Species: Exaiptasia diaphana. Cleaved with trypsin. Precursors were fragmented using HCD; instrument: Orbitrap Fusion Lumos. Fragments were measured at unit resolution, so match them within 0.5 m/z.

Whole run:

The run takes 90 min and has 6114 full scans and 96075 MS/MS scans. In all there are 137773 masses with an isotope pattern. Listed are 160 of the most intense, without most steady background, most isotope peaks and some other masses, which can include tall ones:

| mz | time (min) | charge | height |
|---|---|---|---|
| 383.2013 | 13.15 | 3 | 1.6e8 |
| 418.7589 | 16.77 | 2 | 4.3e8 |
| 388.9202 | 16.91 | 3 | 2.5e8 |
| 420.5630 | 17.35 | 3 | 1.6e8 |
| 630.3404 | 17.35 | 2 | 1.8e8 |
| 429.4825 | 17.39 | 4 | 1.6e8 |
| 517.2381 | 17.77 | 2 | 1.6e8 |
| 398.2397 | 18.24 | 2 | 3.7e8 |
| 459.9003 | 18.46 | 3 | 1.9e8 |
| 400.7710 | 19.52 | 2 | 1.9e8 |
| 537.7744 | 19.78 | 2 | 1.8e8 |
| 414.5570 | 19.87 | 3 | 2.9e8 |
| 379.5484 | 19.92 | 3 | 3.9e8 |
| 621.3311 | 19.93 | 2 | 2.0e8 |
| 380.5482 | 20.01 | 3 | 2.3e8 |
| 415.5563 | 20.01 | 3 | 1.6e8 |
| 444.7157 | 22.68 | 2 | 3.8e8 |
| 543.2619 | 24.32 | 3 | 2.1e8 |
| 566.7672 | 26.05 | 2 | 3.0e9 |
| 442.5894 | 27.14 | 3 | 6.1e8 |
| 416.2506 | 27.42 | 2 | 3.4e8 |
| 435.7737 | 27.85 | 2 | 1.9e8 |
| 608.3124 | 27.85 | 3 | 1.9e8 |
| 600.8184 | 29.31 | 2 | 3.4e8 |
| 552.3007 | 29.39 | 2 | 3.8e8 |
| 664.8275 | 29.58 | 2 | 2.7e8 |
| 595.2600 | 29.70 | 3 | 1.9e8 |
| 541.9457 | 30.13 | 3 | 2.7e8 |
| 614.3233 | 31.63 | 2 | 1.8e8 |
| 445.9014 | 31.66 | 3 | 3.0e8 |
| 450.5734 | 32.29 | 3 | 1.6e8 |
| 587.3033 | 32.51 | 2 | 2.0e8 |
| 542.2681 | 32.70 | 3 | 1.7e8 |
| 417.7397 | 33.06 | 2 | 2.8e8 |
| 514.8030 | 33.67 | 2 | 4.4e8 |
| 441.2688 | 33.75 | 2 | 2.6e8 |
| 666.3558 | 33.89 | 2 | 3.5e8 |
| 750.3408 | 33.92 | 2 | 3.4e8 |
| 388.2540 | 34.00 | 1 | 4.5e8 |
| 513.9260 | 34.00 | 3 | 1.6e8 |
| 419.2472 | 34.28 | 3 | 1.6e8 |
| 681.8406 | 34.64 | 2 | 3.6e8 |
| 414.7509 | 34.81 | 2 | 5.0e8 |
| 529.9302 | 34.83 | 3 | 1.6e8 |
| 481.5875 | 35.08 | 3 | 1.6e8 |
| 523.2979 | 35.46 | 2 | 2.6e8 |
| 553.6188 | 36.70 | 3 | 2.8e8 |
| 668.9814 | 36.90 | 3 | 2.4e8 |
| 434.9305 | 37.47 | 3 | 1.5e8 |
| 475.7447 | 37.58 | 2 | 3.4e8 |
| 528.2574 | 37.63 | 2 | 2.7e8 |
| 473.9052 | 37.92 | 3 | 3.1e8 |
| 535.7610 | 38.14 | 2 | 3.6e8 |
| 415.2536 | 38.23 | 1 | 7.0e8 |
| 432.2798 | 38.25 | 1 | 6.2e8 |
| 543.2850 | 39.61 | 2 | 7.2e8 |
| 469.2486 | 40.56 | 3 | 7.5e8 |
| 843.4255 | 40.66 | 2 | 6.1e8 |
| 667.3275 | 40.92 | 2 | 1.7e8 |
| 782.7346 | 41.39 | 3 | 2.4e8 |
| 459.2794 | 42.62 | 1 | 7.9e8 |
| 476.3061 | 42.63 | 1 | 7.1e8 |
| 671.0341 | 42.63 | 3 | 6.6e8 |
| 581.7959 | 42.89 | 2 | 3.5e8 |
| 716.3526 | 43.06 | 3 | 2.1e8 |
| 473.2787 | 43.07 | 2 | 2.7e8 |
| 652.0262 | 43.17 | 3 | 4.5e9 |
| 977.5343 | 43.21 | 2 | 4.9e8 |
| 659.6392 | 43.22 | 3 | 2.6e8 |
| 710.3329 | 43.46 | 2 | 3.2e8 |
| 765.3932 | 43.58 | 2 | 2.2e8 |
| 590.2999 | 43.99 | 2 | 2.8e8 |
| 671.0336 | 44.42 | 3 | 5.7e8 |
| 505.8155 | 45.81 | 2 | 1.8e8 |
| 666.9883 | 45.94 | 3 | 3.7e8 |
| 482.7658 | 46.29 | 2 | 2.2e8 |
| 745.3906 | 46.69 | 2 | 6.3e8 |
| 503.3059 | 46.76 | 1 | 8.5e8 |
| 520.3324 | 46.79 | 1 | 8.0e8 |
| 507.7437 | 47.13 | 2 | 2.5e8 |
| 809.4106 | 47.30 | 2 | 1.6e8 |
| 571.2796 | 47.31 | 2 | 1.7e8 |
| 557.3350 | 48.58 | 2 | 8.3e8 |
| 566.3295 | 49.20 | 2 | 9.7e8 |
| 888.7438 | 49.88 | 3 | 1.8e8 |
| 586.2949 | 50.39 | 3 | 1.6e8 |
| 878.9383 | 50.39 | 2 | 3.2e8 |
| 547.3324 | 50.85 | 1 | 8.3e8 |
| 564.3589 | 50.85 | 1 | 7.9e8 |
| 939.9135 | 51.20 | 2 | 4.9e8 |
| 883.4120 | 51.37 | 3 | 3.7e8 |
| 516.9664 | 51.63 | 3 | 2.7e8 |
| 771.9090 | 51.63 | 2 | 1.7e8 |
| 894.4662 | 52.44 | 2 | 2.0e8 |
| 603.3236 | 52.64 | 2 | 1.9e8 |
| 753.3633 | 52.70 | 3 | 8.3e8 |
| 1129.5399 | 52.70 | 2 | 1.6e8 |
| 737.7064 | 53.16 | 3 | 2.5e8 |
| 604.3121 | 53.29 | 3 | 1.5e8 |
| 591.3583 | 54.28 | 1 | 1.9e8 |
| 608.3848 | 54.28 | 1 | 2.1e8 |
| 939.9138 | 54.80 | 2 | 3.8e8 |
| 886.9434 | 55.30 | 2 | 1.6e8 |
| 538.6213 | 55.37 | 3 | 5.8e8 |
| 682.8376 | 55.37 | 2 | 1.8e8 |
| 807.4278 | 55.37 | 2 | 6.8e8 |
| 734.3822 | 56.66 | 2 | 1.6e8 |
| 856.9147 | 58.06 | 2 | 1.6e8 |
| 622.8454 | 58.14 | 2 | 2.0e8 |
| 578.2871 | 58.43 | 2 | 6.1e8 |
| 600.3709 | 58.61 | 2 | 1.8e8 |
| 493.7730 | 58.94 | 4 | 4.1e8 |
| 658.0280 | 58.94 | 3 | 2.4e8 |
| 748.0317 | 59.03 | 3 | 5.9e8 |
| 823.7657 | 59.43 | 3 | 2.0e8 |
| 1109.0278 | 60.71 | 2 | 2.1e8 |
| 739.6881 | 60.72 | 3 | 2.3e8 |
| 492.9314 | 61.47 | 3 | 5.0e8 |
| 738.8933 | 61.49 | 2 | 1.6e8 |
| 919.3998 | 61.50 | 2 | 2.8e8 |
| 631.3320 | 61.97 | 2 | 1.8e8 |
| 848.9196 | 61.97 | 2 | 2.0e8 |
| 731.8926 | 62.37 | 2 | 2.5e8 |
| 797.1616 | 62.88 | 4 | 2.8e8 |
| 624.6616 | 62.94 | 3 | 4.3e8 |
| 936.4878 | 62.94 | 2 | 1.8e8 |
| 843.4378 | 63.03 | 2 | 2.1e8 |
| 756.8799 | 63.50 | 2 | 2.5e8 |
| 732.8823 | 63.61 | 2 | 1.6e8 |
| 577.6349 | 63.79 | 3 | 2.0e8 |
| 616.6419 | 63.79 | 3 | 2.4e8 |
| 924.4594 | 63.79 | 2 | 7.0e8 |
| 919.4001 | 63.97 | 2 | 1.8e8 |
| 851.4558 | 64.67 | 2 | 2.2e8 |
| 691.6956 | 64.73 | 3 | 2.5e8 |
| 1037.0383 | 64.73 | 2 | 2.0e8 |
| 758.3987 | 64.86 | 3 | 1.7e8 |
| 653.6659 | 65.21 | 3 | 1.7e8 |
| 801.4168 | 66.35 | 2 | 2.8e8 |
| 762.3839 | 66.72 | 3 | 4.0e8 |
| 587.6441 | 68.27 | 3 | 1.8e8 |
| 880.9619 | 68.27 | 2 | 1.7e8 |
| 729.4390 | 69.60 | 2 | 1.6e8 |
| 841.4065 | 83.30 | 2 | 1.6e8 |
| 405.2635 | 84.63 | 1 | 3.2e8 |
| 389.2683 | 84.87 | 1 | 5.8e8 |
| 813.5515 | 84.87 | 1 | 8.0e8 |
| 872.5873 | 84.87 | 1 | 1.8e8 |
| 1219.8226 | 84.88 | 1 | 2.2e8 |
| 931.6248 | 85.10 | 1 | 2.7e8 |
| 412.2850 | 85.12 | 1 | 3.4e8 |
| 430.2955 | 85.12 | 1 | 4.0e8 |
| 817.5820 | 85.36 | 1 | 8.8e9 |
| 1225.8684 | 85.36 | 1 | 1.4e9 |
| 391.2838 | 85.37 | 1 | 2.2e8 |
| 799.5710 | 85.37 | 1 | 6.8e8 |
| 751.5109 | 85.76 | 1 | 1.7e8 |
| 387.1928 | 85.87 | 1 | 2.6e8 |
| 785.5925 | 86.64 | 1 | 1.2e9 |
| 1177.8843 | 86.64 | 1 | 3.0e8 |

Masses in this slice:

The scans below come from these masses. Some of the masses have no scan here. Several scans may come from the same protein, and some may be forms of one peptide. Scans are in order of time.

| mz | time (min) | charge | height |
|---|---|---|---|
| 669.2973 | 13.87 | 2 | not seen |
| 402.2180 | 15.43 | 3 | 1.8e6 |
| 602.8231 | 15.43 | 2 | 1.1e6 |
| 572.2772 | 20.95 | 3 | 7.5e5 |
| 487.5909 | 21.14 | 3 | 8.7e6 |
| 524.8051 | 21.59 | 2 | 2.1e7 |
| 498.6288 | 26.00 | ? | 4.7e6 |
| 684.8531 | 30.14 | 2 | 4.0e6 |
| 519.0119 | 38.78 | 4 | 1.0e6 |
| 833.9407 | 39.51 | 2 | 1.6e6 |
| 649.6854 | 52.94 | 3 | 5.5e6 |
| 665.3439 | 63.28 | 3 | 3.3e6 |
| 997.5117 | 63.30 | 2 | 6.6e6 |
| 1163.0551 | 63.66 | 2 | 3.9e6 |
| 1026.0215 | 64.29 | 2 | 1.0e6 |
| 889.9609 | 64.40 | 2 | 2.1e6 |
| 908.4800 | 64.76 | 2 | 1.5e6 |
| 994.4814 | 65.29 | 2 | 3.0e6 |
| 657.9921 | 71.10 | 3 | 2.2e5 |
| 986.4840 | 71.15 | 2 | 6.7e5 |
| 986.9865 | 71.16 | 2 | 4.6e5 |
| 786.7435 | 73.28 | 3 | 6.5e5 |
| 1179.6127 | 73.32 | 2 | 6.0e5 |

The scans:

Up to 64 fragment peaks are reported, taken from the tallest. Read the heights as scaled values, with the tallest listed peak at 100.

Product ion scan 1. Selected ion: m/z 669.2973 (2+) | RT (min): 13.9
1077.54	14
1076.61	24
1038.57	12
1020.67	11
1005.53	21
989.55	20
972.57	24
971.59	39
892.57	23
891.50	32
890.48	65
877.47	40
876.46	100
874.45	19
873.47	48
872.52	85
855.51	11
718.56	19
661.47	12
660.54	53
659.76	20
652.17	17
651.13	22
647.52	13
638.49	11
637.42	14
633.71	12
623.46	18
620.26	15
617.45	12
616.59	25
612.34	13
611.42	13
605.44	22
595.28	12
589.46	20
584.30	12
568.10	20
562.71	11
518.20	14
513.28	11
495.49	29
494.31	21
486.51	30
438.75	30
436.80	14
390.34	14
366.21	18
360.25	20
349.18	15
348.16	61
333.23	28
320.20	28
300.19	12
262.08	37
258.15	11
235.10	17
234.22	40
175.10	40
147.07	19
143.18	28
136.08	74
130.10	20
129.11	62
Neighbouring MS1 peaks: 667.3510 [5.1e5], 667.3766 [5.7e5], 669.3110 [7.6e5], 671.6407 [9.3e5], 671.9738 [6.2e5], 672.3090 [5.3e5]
Ions assigned: 175.10 y1, 234.22 a2, 262.08 b2, 333.23 b3, 360.25 y3, 390.34 y7++, 438.75 y8++, 612.34 y11++, 660.54 precursor-H2O++, 876.46 y8, 877.47 y8 isotope, 1005.53 y9, 1076.61 y10, 1077.54 y10 isotope
Proposed sequence: NFAEPC[Carbamidomethyl]GSDGKR
How sure: 90%
Alternatives: none found
Source protein: Tyrosinase (A0A913XBD1)

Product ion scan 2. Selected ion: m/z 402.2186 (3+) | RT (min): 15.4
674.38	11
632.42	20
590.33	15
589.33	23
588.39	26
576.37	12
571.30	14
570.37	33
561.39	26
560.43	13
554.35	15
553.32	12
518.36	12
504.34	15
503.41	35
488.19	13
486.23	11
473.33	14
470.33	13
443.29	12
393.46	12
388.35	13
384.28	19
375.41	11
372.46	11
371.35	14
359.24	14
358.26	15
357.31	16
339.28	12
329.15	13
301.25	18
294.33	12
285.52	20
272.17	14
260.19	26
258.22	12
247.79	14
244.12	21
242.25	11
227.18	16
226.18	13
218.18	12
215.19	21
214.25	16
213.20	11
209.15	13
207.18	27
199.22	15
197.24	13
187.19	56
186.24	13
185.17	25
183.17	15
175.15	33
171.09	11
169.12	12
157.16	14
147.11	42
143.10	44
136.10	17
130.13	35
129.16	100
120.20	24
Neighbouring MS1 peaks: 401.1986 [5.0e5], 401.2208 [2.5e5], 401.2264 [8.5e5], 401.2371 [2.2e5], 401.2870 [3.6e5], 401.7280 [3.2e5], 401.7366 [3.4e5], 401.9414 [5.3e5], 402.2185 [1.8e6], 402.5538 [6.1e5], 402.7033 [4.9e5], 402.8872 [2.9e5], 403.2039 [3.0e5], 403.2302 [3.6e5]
Ions assigned: 129.16 y1-H2O, 147.11 y1, 260.19 y2, 388.35 y3, 473.33 b8++, 488.19 b4, 503.41 y4, 504.34 y4 isotope
Proposed sequence: DDKETIDKLK
How sure: 99%
Alternatives: none found
Source protein: Ras-related C3 botulinum toxin substrate 1 (A0A913XYU6)

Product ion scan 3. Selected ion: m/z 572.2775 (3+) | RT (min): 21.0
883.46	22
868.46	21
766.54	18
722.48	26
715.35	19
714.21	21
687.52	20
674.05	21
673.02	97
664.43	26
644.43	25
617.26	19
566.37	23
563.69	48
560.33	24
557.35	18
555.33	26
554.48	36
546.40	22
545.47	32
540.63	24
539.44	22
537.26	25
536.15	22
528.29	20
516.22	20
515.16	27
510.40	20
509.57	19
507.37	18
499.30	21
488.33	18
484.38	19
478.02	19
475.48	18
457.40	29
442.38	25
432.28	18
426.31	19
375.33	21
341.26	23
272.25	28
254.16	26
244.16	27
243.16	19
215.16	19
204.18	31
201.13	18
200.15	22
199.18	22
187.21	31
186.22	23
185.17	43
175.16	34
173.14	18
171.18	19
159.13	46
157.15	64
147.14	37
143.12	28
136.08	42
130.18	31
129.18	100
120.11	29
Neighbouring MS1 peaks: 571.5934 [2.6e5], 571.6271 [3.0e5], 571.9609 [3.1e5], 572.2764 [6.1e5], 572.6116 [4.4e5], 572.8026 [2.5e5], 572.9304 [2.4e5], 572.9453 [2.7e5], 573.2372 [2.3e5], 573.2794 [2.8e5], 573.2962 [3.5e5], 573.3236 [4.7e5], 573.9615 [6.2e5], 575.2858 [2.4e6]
Ions assigned: 129.18 y1-H2O, 147.14 y1, 157.15 a2, 185.17 b2, 204.18 y2, 244.16 a3, 254.16 b3-H2O, 272.25 b3, 375.33 y4, 488.33 y5, 528.29 y6-NH3, 545.47 y6, 566.37 precursor-H2O+++, 644.43 y13++, 673.02 y14++, 722.48 y15++, 868.46 y9
Proposed sequence: ALSVGGTC[Carbamidomethyl]TGEHGIGNGK
How sure: 99%
Alternatives: none found
Source protein: Probable D-lactate dehydrogenase, mitochondrial (A0A913WVI1)

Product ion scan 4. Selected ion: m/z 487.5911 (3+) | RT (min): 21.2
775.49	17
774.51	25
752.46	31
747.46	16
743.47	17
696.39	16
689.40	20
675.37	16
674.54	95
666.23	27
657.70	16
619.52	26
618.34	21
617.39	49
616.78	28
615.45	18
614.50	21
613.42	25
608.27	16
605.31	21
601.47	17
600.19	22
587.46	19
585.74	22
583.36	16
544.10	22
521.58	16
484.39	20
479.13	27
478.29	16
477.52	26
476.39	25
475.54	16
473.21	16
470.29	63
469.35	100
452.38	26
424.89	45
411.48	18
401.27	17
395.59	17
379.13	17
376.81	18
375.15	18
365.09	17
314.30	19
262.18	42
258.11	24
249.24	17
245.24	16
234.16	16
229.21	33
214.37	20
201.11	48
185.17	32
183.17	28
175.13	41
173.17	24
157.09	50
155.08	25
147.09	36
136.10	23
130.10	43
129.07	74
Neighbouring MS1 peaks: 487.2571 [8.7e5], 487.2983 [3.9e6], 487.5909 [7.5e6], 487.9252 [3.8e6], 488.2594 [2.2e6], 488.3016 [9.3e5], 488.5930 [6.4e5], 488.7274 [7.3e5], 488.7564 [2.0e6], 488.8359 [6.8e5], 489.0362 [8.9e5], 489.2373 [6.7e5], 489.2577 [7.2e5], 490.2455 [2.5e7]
Ions assigned: 147.09 y1, 201.11 a2, 229.21 b2, 262.18 y2, 314.30 a3, 375.15 y3, 424.89 y7++, 476.39 y4, 544.10 b9++, 605.31 y5, 613.42 b5, 674.54 y11++
Proposed sequence: LDLRDDKETIDK
How sure: 99%
Alternatives: none found
Source protein: Ras-related C3 botulinum toxin substrate 1 (A0A913XYU6)

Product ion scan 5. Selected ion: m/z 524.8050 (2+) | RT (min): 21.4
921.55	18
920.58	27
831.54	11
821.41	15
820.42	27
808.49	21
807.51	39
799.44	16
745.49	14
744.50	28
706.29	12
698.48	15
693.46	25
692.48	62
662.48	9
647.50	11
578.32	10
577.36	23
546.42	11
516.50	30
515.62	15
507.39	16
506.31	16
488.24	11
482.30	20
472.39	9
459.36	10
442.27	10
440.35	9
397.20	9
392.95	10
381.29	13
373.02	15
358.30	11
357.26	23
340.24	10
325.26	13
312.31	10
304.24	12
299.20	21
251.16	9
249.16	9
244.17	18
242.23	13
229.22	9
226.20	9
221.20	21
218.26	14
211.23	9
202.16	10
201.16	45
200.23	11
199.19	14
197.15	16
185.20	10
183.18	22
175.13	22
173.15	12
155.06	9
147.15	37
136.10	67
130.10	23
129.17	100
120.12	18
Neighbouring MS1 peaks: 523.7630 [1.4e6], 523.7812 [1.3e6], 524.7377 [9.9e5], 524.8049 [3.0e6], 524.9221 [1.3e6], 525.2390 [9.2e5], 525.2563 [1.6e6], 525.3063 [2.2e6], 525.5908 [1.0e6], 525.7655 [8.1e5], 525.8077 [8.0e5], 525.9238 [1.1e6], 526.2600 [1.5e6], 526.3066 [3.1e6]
Ions assigned: 129.17 y1-H2O, 136.10 imm. Y, 147.15 y1, 201.16 y2-NH3, 218.26 y2, 242.23 b2, 340.24 b3-NH3, 357.26 b3, 381.29 y3, 482.30 y4, 577.36 y5-H2O, 692.48 y6, 693.46 y6 isotope, 807.51 y7, 808.49 y7 isotope, 831.54 b7, 920.58 y8, 921.55 y8 isotope
Proposed sequence: KLDPITYAK
How sure: 99%
Alternatives: none found
Source protein: Ras-related C3 botulinum toxin substrate 1 (A0A913XYU6)

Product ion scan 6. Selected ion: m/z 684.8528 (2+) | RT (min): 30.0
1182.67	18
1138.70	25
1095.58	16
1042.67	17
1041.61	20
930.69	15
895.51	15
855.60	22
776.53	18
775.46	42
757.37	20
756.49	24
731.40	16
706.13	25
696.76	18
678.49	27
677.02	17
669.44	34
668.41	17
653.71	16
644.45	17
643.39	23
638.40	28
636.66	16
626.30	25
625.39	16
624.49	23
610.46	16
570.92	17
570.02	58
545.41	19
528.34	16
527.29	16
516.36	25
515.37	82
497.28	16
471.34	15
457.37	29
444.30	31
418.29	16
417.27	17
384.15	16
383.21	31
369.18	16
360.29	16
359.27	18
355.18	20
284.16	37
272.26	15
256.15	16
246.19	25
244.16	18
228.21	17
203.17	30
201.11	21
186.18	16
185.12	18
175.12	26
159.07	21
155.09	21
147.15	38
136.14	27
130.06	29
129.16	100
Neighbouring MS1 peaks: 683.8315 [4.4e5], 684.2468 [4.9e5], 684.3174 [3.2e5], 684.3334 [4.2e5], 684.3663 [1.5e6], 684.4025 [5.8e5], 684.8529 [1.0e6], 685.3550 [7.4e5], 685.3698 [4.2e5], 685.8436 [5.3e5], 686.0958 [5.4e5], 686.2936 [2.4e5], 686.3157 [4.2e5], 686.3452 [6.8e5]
Ions assigned: 129.16 y1-H2O, 147.15 y1, 203.17 a2, 228.21 y2-H2O, 246.19 y2, 418.29 y4, 497.28 y5-H2O or b5-NH3, 515.37 y5, 516.36 y5 isotope, 570.02 y11++, 643.39 y6, 756.49 y7, 855.60 y8, 1041.61 y10, 1042.67 y10 isotope, 1095.58 a11, 1138.70 y11
Proposed sequence: TEPGEVIQPGDVK
How sure: 99%
Alternatives: none found
Source protein: DnaJ homolog subfamily A member 1 (A0A913XKV8)

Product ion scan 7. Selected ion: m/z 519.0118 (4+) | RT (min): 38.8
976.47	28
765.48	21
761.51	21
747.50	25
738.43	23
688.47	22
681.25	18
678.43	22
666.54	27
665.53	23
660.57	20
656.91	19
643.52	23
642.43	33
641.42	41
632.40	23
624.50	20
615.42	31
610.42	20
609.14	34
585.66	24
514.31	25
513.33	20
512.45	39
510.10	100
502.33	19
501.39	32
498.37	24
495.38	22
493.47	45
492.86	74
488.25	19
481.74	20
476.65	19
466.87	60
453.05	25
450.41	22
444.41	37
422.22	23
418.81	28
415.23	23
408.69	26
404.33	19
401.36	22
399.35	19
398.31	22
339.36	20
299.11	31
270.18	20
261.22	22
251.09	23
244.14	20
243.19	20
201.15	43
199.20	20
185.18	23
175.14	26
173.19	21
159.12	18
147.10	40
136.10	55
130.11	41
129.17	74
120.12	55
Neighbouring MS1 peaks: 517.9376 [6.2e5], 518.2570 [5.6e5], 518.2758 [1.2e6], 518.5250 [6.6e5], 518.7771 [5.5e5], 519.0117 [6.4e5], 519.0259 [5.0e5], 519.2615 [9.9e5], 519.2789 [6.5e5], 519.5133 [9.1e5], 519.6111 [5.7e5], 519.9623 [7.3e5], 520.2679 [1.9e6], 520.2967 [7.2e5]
Ions assigned: 129.17 y1-H2O, 147.10 y1, 201.15 a2, 243.19 y2-NH3, 444.41 y8++, 492.86 y9++, 615.42 b5, 688.47 y6, 976.47 b8
Proposed sequence: DLRDDC[Carbamidomethyl]SNIPAKGEELIK
How sure: 99%
Alternatives: none found
Source protein: Uncharacterized protein (A0A913XEF7)

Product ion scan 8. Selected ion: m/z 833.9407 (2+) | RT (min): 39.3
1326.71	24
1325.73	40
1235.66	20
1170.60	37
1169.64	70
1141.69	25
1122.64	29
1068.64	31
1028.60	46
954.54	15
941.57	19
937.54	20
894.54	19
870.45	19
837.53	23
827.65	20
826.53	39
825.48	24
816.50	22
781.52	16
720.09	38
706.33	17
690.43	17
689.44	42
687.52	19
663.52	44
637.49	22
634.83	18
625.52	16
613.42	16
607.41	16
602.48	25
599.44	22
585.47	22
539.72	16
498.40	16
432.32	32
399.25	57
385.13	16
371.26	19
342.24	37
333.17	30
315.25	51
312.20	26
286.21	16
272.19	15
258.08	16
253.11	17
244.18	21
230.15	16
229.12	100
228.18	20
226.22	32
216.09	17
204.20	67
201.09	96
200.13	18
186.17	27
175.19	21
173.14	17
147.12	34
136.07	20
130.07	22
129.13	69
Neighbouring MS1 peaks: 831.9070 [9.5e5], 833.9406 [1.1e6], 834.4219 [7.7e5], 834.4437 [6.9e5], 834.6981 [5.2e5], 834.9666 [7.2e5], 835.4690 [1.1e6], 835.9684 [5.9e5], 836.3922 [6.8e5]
Ions assigned: 129.13 y1-H2O, 147.12 y1, 186.17 y2-H2O, 201.09 a2, 204.20 y2, 229.12 b2, 315.25 y3-H2O, 333.17 y3, 342.24 b3, 371.26 a4, 399.25 b4, 432.32 y4, 498.40 b5, 585.47 y11++, 599.44 b6, 602.48 y6, 634.83 y12++, 663.52 y13++, 689.44 y7, 690.43 y7 isotope, 720.09 y14++, 826.53 y8, 827.65 y8 isotope, 937.54 y9-NH3, 954.54 y9, 1068.64 y10, 1122.64 b11, 1169.64 y11, 1170.60 y11 isotope, 1235.66 b12, 1325.73 y13, 1326.71 y13 isotope
Proposed sequence: DLLGVTNQHSGIVEGK
How sure: 99%
Alternatives: none found
Source protein: Tyrosinase (A0A913XBD1)

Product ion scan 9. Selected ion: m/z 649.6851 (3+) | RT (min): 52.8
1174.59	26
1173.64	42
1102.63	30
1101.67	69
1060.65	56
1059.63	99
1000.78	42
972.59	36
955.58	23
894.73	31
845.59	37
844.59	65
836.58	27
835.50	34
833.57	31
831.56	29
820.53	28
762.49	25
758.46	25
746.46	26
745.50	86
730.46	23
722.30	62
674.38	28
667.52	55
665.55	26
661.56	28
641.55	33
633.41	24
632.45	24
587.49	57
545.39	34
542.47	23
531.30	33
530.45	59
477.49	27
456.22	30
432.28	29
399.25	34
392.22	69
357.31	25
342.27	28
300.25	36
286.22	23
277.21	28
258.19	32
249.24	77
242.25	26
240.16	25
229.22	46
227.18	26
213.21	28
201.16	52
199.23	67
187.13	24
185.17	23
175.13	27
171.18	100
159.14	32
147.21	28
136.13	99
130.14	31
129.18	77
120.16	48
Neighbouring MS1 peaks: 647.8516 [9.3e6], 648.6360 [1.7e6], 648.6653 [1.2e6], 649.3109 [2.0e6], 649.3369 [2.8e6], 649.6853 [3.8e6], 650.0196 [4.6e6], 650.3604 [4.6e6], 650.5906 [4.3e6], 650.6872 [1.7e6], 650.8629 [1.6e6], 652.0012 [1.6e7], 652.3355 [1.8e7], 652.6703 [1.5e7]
Ions assigned: 129.18 y1-H2O, 136.13 imm. Y, 147.21 y1, 249.24 a2, 277.21 b2, 392.22 b3, 530.45 y10++, 587.49 y11++, 665.55 y13++, 722.30 y14++, 762.49 y7, 833.57 y8, 1059.63 y10, 1060.65 y10 isotope, 1173.64 y11, 1174.59 y11 isotope
Proposed sequence: LYDILGVNPEASASEIKK
How sure: 99%
Alternatives: none found
Source protein: DnaJ homolog subfamily A member 1 (A0A913XKV8)

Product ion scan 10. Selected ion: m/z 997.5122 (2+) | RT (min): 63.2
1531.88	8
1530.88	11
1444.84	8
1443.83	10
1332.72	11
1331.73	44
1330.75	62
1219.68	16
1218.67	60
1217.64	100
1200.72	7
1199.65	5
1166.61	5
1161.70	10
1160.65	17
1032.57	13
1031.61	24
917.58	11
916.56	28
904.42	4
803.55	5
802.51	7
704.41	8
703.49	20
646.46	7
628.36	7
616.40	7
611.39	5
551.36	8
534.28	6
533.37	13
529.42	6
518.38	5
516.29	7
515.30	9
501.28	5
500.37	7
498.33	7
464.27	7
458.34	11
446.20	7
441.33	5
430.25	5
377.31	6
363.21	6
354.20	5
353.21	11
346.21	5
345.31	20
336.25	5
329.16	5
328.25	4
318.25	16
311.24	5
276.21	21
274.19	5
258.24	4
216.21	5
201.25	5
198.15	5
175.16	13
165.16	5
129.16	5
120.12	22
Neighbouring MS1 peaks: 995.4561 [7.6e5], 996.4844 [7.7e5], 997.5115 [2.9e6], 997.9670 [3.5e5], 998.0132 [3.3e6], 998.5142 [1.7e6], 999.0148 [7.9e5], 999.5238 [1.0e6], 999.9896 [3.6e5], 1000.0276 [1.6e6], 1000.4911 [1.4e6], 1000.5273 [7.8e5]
Ions assigned: 120.12 imm. F, 175.16 y1, 274.19 y2, 318.25 b3-H2O, 328.25 y3-NH3, 336.25 b3, 345.31 y3, 441.33 y4-NH3, 446.20 b4-H2O, 458.34 y4, 464.27 b4, 529.42 y5, 533.37 b5-H2O, 551.36 b5, 616.40 y6, 646.46 b6-H2O, 703.49 y7, 704.41 y7 isotope, 802.51 y8, 803.55 y8 isotope, 916.56 y9, 917.58 y9 isotope, 1031.61 y10, 1032.57 y10 isotope, 1160.65 y11, 1161.70 y11 isotope, 1199.65 y12-H2O, 1200.72 y12-NH3, 1217.64 y12, 1218.67 y12 isotope, 1330.75 y13, 1331.73 y13 isotope, 1443.83 y14, 1444.84 y14 isotope, 1530.88 y15, 1531.88 y15 isotope
Proposed sequence: STFQSILGEDNVSSALAVR
How sure: 99%
Alternatives: none found
Source protein: Probable D-lactate dehydrogenase, mitochondrial (A0A913WVI1)

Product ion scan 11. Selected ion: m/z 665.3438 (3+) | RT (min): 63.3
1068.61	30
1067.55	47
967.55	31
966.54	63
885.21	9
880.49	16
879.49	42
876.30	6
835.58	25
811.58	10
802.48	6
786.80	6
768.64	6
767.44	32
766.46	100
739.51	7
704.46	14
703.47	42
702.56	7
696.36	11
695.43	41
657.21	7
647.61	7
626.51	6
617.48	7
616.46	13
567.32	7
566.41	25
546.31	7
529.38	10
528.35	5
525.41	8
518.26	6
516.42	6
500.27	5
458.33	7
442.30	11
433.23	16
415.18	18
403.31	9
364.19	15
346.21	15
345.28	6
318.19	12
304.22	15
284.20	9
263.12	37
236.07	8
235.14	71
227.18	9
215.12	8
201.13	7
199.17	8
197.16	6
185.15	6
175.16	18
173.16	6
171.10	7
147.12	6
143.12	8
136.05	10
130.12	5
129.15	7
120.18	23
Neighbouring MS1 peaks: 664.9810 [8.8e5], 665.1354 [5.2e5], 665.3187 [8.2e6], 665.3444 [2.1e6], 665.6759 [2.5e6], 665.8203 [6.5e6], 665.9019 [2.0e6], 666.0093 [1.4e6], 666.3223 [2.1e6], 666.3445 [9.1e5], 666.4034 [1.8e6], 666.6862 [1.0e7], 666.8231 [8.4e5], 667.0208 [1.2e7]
The same neutral mass as scan 10, in a different charge state and at about the same time. The peaks in common include that scan's y1, y3, y4, y5, y6, y7 and y8.
Ions assigned: 120.18 imm. F, 171.10 b2-H2O, 173.16 y3++, 175.16 y1, 318.19 b3-H2O, 345.28 y3, 458.33 y4, 516.42 y10++, 529.38 y5, 616.46 y6, 617.48 y6 isotope, 703.47 y7, 704.46 y7 isotope, 802.48 y8
Proposed sequence: STFQSILGEDNVSSALAVR
How sure: 90%
Alternatives: none found
Source protein: Probable D-lactate dehydrogenase, mitochondrial (A0A913WVI1)

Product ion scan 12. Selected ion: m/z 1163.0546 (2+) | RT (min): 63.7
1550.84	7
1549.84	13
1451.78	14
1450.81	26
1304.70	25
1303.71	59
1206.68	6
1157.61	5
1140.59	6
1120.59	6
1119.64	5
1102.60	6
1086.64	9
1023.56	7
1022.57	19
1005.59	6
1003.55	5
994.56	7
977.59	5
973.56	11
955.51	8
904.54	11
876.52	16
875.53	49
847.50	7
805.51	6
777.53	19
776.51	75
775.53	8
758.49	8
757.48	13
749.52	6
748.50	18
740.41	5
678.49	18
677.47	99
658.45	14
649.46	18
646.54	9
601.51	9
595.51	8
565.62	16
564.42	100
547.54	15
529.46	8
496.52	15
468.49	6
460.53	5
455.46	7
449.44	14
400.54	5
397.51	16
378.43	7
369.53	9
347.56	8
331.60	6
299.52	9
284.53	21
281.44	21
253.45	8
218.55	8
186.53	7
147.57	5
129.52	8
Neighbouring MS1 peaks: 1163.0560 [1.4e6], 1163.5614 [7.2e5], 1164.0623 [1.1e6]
Ions assigned: 218.55 y2, 281.44 b2, 331.60 y3, 378.43 b3, 449.44 b4, 460.53 y4, 529.46 y5-H2O, 547.54 y5, 564.42 b5, 565.62 b5 isotope, 646.54 y6, 649.46 a6, 677.47 b6, 678.49 b6 isotope, 748.50 a7, 757.48 y7-H2O, 775.53 y7, 776.51 b7, 777.53 b7 isotope, 847.50 a8, 875.53 b8, 876.52 b8 isotope, 904.54 y8, 994.56 a9, 1005.59 y9, 1022.57 b9, 1023.56 b9 isotope, 1303.71 y12, 1304.70 y12 isotope, 1450.81 y13, 1451.78 y13 isotope, 1549.84 y14
Proposed sequence: C[Pyro-carbamidomethyl]HPADLVVFPSNTEEVSEIAK
How sure: 75%
Alternatives: anything else (25%)
Source protein: Probable D-lactate dehydrogenase, mitochondrial (A0A913WVI1), if the peptide is right

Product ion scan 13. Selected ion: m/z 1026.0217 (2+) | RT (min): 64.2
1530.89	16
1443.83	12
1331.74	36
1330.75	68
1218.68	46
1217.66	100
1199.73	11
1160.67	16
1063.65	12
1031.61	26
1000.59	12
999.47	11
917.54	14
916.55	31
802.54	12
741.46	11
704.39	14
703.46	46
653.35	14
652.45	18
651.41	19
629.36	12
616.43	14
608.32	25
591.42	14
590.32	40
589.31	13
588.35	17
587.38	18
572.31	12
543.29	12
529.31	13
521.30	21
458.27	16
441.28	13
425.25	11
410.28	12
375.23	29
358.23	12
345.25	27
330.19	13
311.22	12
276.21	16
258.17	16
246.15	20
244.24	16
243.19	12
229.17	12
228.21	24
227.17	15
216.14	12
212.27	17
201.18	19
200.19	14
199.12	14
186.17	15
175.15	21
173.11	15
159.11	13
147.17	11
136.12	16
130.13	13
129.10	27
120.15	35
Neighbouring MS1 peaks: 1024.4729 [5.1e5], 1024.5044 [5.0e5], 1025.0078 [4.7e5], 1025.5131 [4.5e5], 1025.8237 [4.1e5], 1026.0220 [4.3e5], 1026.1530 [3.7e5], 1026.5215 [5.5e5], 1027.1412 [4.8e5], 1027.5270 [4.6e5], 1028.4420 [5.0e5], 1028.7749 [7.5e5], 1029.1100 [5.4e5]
Compared with scan 10, the neutral mass is about 57.02 Da heavier. Shared peaks include that scan's y8, y9, y10, y11, y12, y13, y14 and y15. Shifted by that mass: scan 10's b4 to 521.30, b5 to 608.32.
Ions assigned: 120.15 imm. F, 175.15 y1, 228.21 b2-H2O, 246.15 b2, 345.25 y3, 375.23 b3-H2O, 441.28 y4-NH3, 458.27 y4, 521.30 b4, 529.31 y5, 590.32 b5-H2O, 591.42 b5-H2O isotope, 608.32 b5, 616.43 y6, 703.46 y7, 802.54 y8, 916.55 y9, 917.54 y9 isotope, 1031.61 y10, 1160.67 y11, 1217.66 y12, 1218.68 y12 isotope, 1330.75 y13, 1331.74 y13 isotope, 1443.83 y14, 1530.89 y15
Proposed sequence: [Carbamidomethyl]-STFQSILGEDNVSSALAVR
How sure: 70%
Alternatives: anything else (30%)
Source protein: Probable D-lactate dehydrogenase, mitochondrial (A0A913WVI1), if the peptide is right

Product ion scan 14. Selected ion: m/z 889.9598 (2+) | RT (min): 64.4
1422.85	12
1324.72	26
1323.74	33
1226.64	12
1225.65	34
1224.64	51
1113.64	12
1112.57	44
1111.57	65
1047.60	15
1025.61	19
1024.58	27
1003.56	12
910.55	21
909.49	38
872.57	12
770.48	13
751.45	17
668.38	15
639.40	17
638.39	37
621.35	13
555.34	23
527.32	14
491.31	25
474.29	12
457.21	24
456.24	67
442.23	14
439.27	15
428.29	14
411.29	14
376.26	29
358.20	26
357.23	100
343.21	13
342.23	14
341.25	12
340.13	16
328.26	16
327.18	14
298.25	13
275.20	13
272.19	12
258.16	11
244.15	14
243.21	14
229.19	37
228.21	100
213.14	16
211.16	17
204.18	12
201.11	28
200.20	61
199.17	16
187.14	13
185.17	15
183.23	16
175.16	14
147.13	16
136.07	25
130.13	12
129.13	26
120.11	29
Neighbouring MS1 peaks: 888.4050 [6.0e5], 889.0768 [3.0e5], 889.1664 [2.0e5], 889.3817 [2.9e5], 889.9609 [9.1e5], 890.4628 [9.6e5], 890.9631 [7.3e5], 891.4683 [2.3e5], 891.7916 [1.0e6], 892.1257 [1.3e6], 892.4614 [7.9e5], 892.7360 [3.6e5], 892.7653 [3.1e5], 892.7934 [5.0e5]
Ions assigned: 120.11 imm. F, 129.13 y1-H2O, 147.13 y1, 187.14 y2-NH3, 200.20 a2, 204.18 y2, 211.16 b2-NH3, 228.21 b2, 258.16 y3-NH3, 275.20 y3, 340.13 b3-NH3, 357.23 b3, 358.20 b3 isotope, 376.26 y4, 428.29 a4, 439.27 b4-NH3, 456.24 b4, 457.21 b4 isotope, 474.29 y5-NH3, 491.31 y5, 527.32 a5, 555.34 b5, 621.35 y6-NH3, 638.39 y6, 639.40 y6 isotope, 668.38 b6, 751.45 y7, 909.49 y9, 910.55 y9 isotope, 1024.58 y10, 1025.61 y10 isotope, 1111.57 y11, 1112.57 y11 isotope, 1224.64 y12, 1225.65 y12 isotope, 1323.74 y13, 1324.72 y13 isotope, 1422.85 y14
Proposed sequence: NLEVVLSDGTIFDTAGK
How sure: 99%
Alternatives: none found
Source protein: Probable D-lactate dehydrogenase, mitochondrial (A0A913WVI1)

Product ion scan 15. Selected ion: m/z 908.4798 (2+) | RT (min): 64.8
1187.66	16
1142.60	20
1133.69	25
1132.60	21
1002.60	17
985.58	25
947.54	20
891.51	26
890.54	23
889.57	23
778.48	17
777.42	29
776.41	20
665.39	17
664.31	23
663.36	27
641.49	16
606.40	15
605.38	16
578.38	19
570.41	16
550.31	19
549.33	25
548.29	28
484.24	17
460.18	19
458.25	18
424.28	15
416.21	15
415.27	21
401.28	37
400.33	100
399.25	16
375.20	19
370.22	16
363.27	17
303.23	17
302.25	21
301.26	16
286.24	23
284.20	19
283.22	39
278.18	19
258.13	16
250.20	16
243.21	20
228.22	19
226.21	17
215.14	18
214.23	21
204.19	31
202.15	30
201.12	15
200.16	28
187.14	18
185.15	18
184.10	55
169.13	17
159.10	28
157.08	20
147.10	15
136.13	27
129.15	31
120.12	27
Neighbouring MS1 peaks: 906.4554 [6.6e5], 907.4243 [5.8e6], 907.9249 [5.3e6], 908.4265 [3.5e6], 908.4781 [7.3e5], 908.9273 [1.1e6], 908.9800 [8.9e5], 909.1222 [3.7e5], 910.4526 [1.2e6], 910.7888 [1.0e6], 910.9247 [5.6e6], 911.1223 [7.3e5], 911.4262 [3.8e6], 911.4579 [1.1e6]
Ions assigned: 129.15 y1-H2O, 147.10 y1, 159.10 b2, 187.14 y2-NH3, 204.19 y2, 258.13 b3, 286.24 y3-NH3, 400.33 y4, 401.28 y4 isotope, 570.41 y6, 641.49 y7, 1142.60 y11
Proposed sequence: SAVDTSIEMLQAGIPVGK
How sure: 99%
Alternatives: none found
Source protein: Probable D-lactate dehydrogenase, mitochondrial (A0A913WVI1)

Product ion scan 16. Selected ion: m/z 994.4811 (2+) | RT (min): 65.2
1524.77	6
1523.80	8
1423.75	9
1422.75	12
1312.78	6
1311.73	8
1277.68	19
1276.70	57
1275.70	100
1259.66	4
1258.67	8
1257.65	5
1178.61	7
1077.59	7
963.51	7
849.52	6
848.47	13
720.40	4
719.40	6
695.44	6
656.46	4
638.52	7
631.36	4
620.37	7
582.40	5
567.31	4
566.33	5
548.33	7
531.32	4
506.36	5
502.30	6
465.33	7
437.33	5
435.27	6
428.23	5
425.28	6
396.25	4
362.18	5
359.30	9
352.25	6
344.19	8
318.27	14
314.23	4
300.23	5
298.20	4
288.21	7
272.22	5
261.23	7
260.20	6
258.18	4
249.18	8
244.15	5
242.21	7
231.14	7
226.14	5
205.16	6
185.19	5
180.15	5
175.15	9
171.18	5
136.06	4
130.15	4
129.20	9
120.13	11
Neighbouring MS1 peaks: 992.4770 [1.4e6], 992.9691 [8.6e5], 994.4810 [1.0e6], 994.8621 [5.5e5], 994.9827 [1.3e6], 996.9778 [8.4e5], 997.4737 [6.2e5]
Ions assigned: 120.13 imm. F, 175.15 y1, 205.16 b2, 288.21 y2, 300.23 b3-H2O, 318.27 b3, 359.30 y3, 437.33 a4, 465.33 b4, 506.36 y4, 548.33 b5-H2O, 566.33 b5, 620.37 y5, 638.52 y11++, 695.44 b6-H2O, 719.40 y6, 848.47 y7, 849.52 y7 isotope, 963.51 y8, 1077.59 y9, 1178.61 y10, 1257.65 y11-H2O, 1258.67 y11-NH3, 1259.66 y11-NH3 isotope, 1275.70 y11, 1276.70 y11 isotope, 1422.75 y12, 1423.75 y12 isotope, 1523.80 y13, 1524.77 y13 isotope
Proposed sequence: GFIM[Oxidation]TFPTNDEVNFALR
How sure: 99%
Alternatives: none found
Source protein: Tyrosinase (A0A913XBD1)

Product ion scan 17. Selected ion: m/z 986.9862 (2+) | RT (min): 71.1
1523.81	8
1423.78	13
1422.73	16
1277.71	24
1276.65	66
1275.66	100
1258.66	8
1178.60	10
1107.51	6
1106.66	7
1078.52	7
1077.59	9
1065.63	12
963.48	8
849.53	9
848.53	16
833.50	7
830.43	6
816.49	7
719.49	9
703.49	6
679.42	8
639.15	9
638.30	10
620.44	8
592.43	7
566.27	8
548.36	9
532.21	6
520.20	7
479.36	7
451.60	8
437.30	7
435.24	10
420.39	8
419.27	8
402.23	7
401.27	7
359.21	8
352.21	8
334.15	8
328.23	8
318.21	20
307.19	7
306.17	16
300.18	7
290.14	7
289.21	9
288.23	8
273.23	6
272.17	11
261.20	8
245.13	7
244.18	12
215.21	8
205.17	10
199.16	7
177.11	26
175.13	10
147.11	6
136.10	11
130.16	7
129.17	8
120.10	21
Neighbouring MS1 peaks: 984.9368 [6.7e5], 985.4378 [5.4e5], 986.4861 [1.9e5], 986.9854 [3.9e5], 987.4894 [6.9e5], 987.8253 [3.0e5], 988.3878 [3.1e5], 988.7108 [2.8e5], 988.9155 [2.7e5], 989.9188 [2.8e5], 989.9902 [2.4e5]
Ions assigned: 120.10 imm. F, 175.13 y1, 177.11 a2, 205.17 b2, 288.23 y2, 300.18 b3-H2O, 318.21 b3, 359.21 y3, 532.21 b5-H2O, 620.44 y5, 638.30 y11++, 679.42 b6-H2O, 719.49 y6, 830.43 y7-H2O, 848.53 y7, 849.53 y7 isotope, 963.48 y8, 1077.59 y9, 1078.52 y9 isotope, 1106.66 b10-H2O, 1178.60 y10, 1258.66 y11-NH3, 1275.66 y11, 1276.65 y11 isotope, 1422.73 y12, 1423.78 y12 isotope, 1523.81 y13
Proposed sequence: GFIMTFPTNDEVNFALR picked at isotope +1
How sure: 98%
Alternatives: none found
Source protein: Tyrosinase (A0A913XBD1)

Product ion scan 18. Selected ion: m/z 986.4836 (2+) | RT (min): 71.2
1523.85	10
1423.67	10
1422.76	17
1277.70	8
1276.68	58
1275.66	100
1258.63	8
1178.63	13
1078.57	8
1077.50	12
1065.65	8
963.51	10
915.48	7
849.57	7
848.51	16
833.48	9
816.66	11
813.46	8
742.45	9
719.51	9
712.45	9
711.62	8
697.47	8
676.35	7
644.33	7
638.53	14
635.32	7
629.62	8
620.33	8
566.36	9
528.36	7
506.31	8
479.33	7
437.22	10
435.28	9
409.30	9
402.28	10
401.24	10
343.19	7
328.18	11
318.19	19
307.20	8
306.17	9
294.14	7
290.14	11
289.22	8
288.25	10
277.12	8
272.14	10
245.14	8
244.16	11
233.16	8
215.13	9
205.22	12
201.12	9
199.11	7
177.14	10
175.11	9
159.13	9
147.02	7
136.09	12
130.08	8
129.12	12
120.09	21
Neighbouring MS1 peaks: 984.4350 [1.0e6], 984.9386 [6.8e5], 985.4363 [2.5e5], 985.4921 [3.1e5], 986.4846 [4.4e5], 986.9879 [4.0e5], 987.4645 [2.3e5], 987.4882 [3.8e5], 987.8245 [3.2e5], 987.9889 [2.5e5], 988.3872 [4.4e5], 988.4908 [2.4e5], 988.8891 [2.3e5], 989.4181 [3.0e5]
Against scan 16, the neutral mass is about 15.99 Da lighter. Shared peaks include that scan's y7, y8, y9, y10, y11, y11++, y12 and y13.
Ions assigned: 120.09 imm. F, 175.11 y1, 177.14 a2, 205.22 b2, 288.25 y2, 290.14 a3, 318.19 b3, 506.31 y4, 620.33 y5, 638.53 y11++, 697.47 b6, 719.51 y6, 848.51 y7, 849.57 y7 isotope, 963.51 y8, 1077.50 y9, 1078.57 y9 isotope, 1178.63 y10, 1258.63 y11-NH3, 1275.66 y11, 1276.68 y11 isotope, 1422.76 y12, 1423.67 y12 isotope, 1523.85 y13
Proposed sequence: GFIMTFPTNDEVNFALR
How sure: 99%
Alternatives: none found
Source protein: Tyrosinase (A0A913XBD1)

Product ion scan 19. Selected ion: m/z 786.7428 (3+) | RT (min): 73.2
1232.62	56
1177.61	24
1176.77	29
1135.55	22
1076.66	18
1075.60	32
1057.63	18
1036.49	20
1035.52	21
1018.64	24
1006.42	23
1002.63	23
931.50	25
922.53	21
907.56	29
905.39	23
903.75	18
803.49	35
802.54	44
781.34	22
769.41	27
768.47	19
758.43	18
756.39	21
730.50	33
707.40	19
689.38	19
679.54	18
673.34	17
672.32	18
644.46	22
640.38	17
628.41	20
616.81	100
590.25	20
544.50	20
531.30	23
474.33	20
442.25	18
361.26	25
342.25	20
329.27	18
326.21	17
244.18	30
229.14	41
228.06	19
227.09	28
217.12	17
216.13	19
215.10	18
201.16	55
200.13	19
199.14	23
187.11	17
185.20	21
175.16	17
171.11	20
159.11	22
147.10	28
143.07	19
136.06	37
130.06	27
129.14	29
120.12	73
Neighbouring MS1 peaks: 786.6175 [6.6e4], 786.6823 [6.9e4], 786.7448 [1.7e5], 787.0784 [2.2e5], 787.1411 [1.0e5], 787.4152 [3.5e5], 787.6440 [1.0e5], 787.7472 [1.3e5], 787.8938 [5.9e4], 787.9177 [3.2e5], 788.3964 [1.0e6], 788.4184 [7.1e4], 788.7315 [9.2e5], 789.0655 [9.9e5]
Ions assigned: 120.12 imm. F, 129.14 y1-H2O, 136.06 imm. Y, 147.10 y1, 171.11 b2-H2O, 361.26 y3, 474.33 y4, 531.30 y5, 644.46 y6, 689.38 b7-H2O, 707.40 b7, 802.54 y8, 905.39 b9-NH3 or b18-H2O++, 922.53 b9, 931.50 y9, 1018.64 y10, 1035.52 b10, 1057.63 y11-H2O, 1075.60 y11, 1076.66 y11 isotope, 1176.77 y12, 1177.61 y12 isotope
Proposed sequence: TSAGYNLTNLFTGSEGTLGIITK
How sure: 99%
Alternatives: none found
Source protein: Probable D-lactate dehydrogenase, mitochondrial (A0A913WVI1)

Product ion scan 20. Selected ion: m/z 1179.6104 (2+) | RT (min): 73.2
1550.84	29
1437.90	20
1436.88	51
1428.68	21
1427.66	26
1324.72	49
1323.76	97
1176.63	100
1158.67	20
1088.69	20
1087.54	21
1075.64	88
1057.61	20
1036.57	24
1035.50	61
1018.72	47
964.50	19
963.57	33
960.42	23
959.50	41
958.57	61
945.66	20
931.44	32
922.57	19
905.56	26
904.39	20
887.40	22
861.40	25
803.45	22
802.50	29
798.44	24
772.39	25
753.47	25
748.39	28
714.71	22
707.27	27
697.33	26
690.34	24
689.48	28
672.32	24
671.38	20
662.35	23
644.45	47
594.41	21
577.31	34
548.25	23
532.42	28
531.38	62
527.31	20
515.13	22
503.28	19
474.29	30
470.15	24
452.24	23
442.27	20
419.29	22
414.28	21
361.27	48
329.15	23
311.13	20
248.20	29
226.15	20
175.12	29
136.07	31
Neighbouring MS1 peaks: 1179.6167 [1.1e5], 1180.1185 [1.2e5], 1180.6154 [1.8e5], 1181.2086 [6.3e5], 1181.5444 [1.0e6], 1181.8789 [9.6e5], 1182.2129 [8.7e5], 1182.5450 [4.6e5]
Same neutral mass as scan 19, at another charge and at about the same time. Shared peaks include scan 19's y4, y5, y6, y8, y9, y10, y11 and y12.
Ions assigned: 136.07 imm. Y, 248.20 y2, 361.27 y3, 452.24 a5, 474.29 y4, 531.38 y5, 532.42 y5 isotope, 577.31 b6-NH3, 594.41 b6, 644.45 y6, 662.35 y13++, 689.48 b7-H2O, 707.27 b7, 802.50 y8, 904.39 b9-H2O, 905.56 b9-NH3, 922.57 b9, 931.44 y9, 1018.72 y10, 1035.50 b10, 1036.57 b10 isotope, 1057.61 y11-H2O, 1075.64 y11, 1158.67 y12-H2O, 1176.63 y12, 1323.76 y13, 1324.72 y13 isotope, 1427.66 b14, 1428.68 b14 isotope, 1436.88 y14, 1437.90 y14 isotope, 1550.84 y15
Proposed sequence: TSAGYNLTNLFTGSEGTLGIITK
How sure: 99%
Alternatives: none found
Source protein: Probable D-lactate dehydrogenase, mitochondrial (A0A913WVI1)

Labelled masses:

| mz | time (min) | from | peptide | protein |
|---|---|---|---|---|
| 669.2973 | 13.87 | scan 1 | NFAEPC[Carbamidomethyl]GSDGKR | Tyrosinase (A0A913XBD1) |
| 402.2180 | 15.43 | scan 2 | DDKETIDKLK | Ras-related C3 botulinum toxin substrate 1 (A0A913XYU6) |
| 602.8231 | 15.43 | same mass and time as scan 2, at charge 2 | DDKETIDKLK | Ras-related C3 botulinum toxin substrate 1 (A0A913XYU6) |
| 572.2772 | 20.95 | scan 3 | ALSVGGTC[Carbamidomethyl]TGEHGIGNGK | Probable D-lactate dehydrogenase, mitochondrial (A0A913WVI1) |
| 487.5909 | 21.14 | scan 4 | LDLRDDKETIDK | Ras-related C3 botulinum toxin substrate 1 (A0A913XYU6) |
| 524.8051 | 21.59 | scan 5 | KLDPITYAK | Ras-related C3 botulinum toxin substrate 1 (A0A913XYU6) |
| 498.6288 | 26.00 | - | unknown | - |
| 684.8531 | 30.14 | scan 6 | TEPGEVIQPGDVK | DnaJ homolog subfamily A member 1 (A0A913XKV8) |
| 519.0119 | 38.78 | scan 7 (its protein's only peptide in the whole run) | DLRDDC[Carbamidomethyl]SNIPAKGEELIK | Uncharacterized protein (A0A913XEF7) (rests on one peptide) |
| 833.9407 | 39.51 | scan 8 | DLLGVTNQHSGIVEGK | Tyrosinase (A0A913XBD1) |
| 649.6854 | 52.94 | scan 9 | LYDILGVNPEASASEIKK | DnaJ homolog subfamily A member 1 (A0A913XKV8) |
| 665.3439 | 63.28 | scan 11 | STFQSILGEDNVSSALAVR | Probable D-lactate dehydrogenase, mitochondrial (A0A913WVI1) |
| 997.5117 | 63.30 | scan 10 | STFQSILGEDNVSSALAVR | Probable D-lactate dehydrogenase, mitochondrial (A0A913WVI1) |
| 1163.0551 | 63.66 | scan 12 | C[Pyro-carbamidomethyl]HPADLVVFPSNTEEVSEIAK (uncertain) | Probable D-lactate dehydrogenase, mitochondrial (A0A913WVI1), if the peptide is right |
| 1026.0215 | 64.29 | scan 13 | [Carbamidomethyl]-STFQSILGEDNVSSALAVR (uncertain) | Probable D-lactate dehydrogenase, mitochondrial (A0A913WVI1), if the peptide is right |
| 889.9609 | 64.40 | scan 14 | NLEVVLSDGTIFDTAGK | Probable D-lactate dehydrogenase, mitochondrial (A0A913WVI1) |
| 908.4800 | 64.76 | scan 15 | SAVDTSIEMLQAGIPVGK | Probable D-lactate dehydrogenase, mitochondrial (A0A913WVI1) |
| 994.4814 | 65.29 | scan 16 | GFIM[Oxidation]TFPTNDEVNFALR | Tyrosinase (A0A913XBD1) |
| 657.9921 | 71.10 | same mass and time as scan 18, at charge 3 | GFIMTFPTNDEVNFALR | Tyrosinase (A0A913XBD1) |
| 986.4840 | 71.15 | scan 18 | GFIMTFPTNDEVNFALR | Tyrosinase (A0A913XBD1) |
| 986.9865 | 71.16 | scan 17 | GFIMTFPTNDEVNFALR picked at isotope +1 | Tyrosinase (A0A913XBD1) |
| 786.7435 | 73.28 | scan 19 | TSAGYNLTNLFTGSEGTLGIITK | Probable D-lactate dehydrogenase, mitochondrial (A0A913WVI1) |
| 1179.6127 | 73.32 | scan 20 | TSAGYNLTNLFTGSEGTLGIITK | Probable D-lactate dehydrogenase, mitochondrial (A0A913WVI1) |

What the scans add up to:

- Scans 1, 8, 16, 17 and 18: 3 peptides of Tyrosinase (A0A913XBD1). These scans cover residues 44-55, 262-277 and 323-339 of its 518 residues.
- Scans 2, 4 and 5: 3 peptides of Ras-related C3 botulinum toxin substrate 1 (A0A913XYU6). These scans cover residues 117-130 and 133-141 of its 192 residues.
- Scans 3, 10, 11, 14, 15, 19 and 20: 5 peptides of Probable D-lactate dehydrogenase, mitochondrial (A0A913WVI1). These scans cover residues 42-60, 198-214, 221-243, 267-284 and 441-458 of its 495 residues. Scans 12 and 13 may belong here too.
- Scans 6 and 9: 2 peptides of DnaJ homolog subfamily A member 1 (A0A913XKV8). These scans cover residues 7-24 and 292-304 of its 401 residues.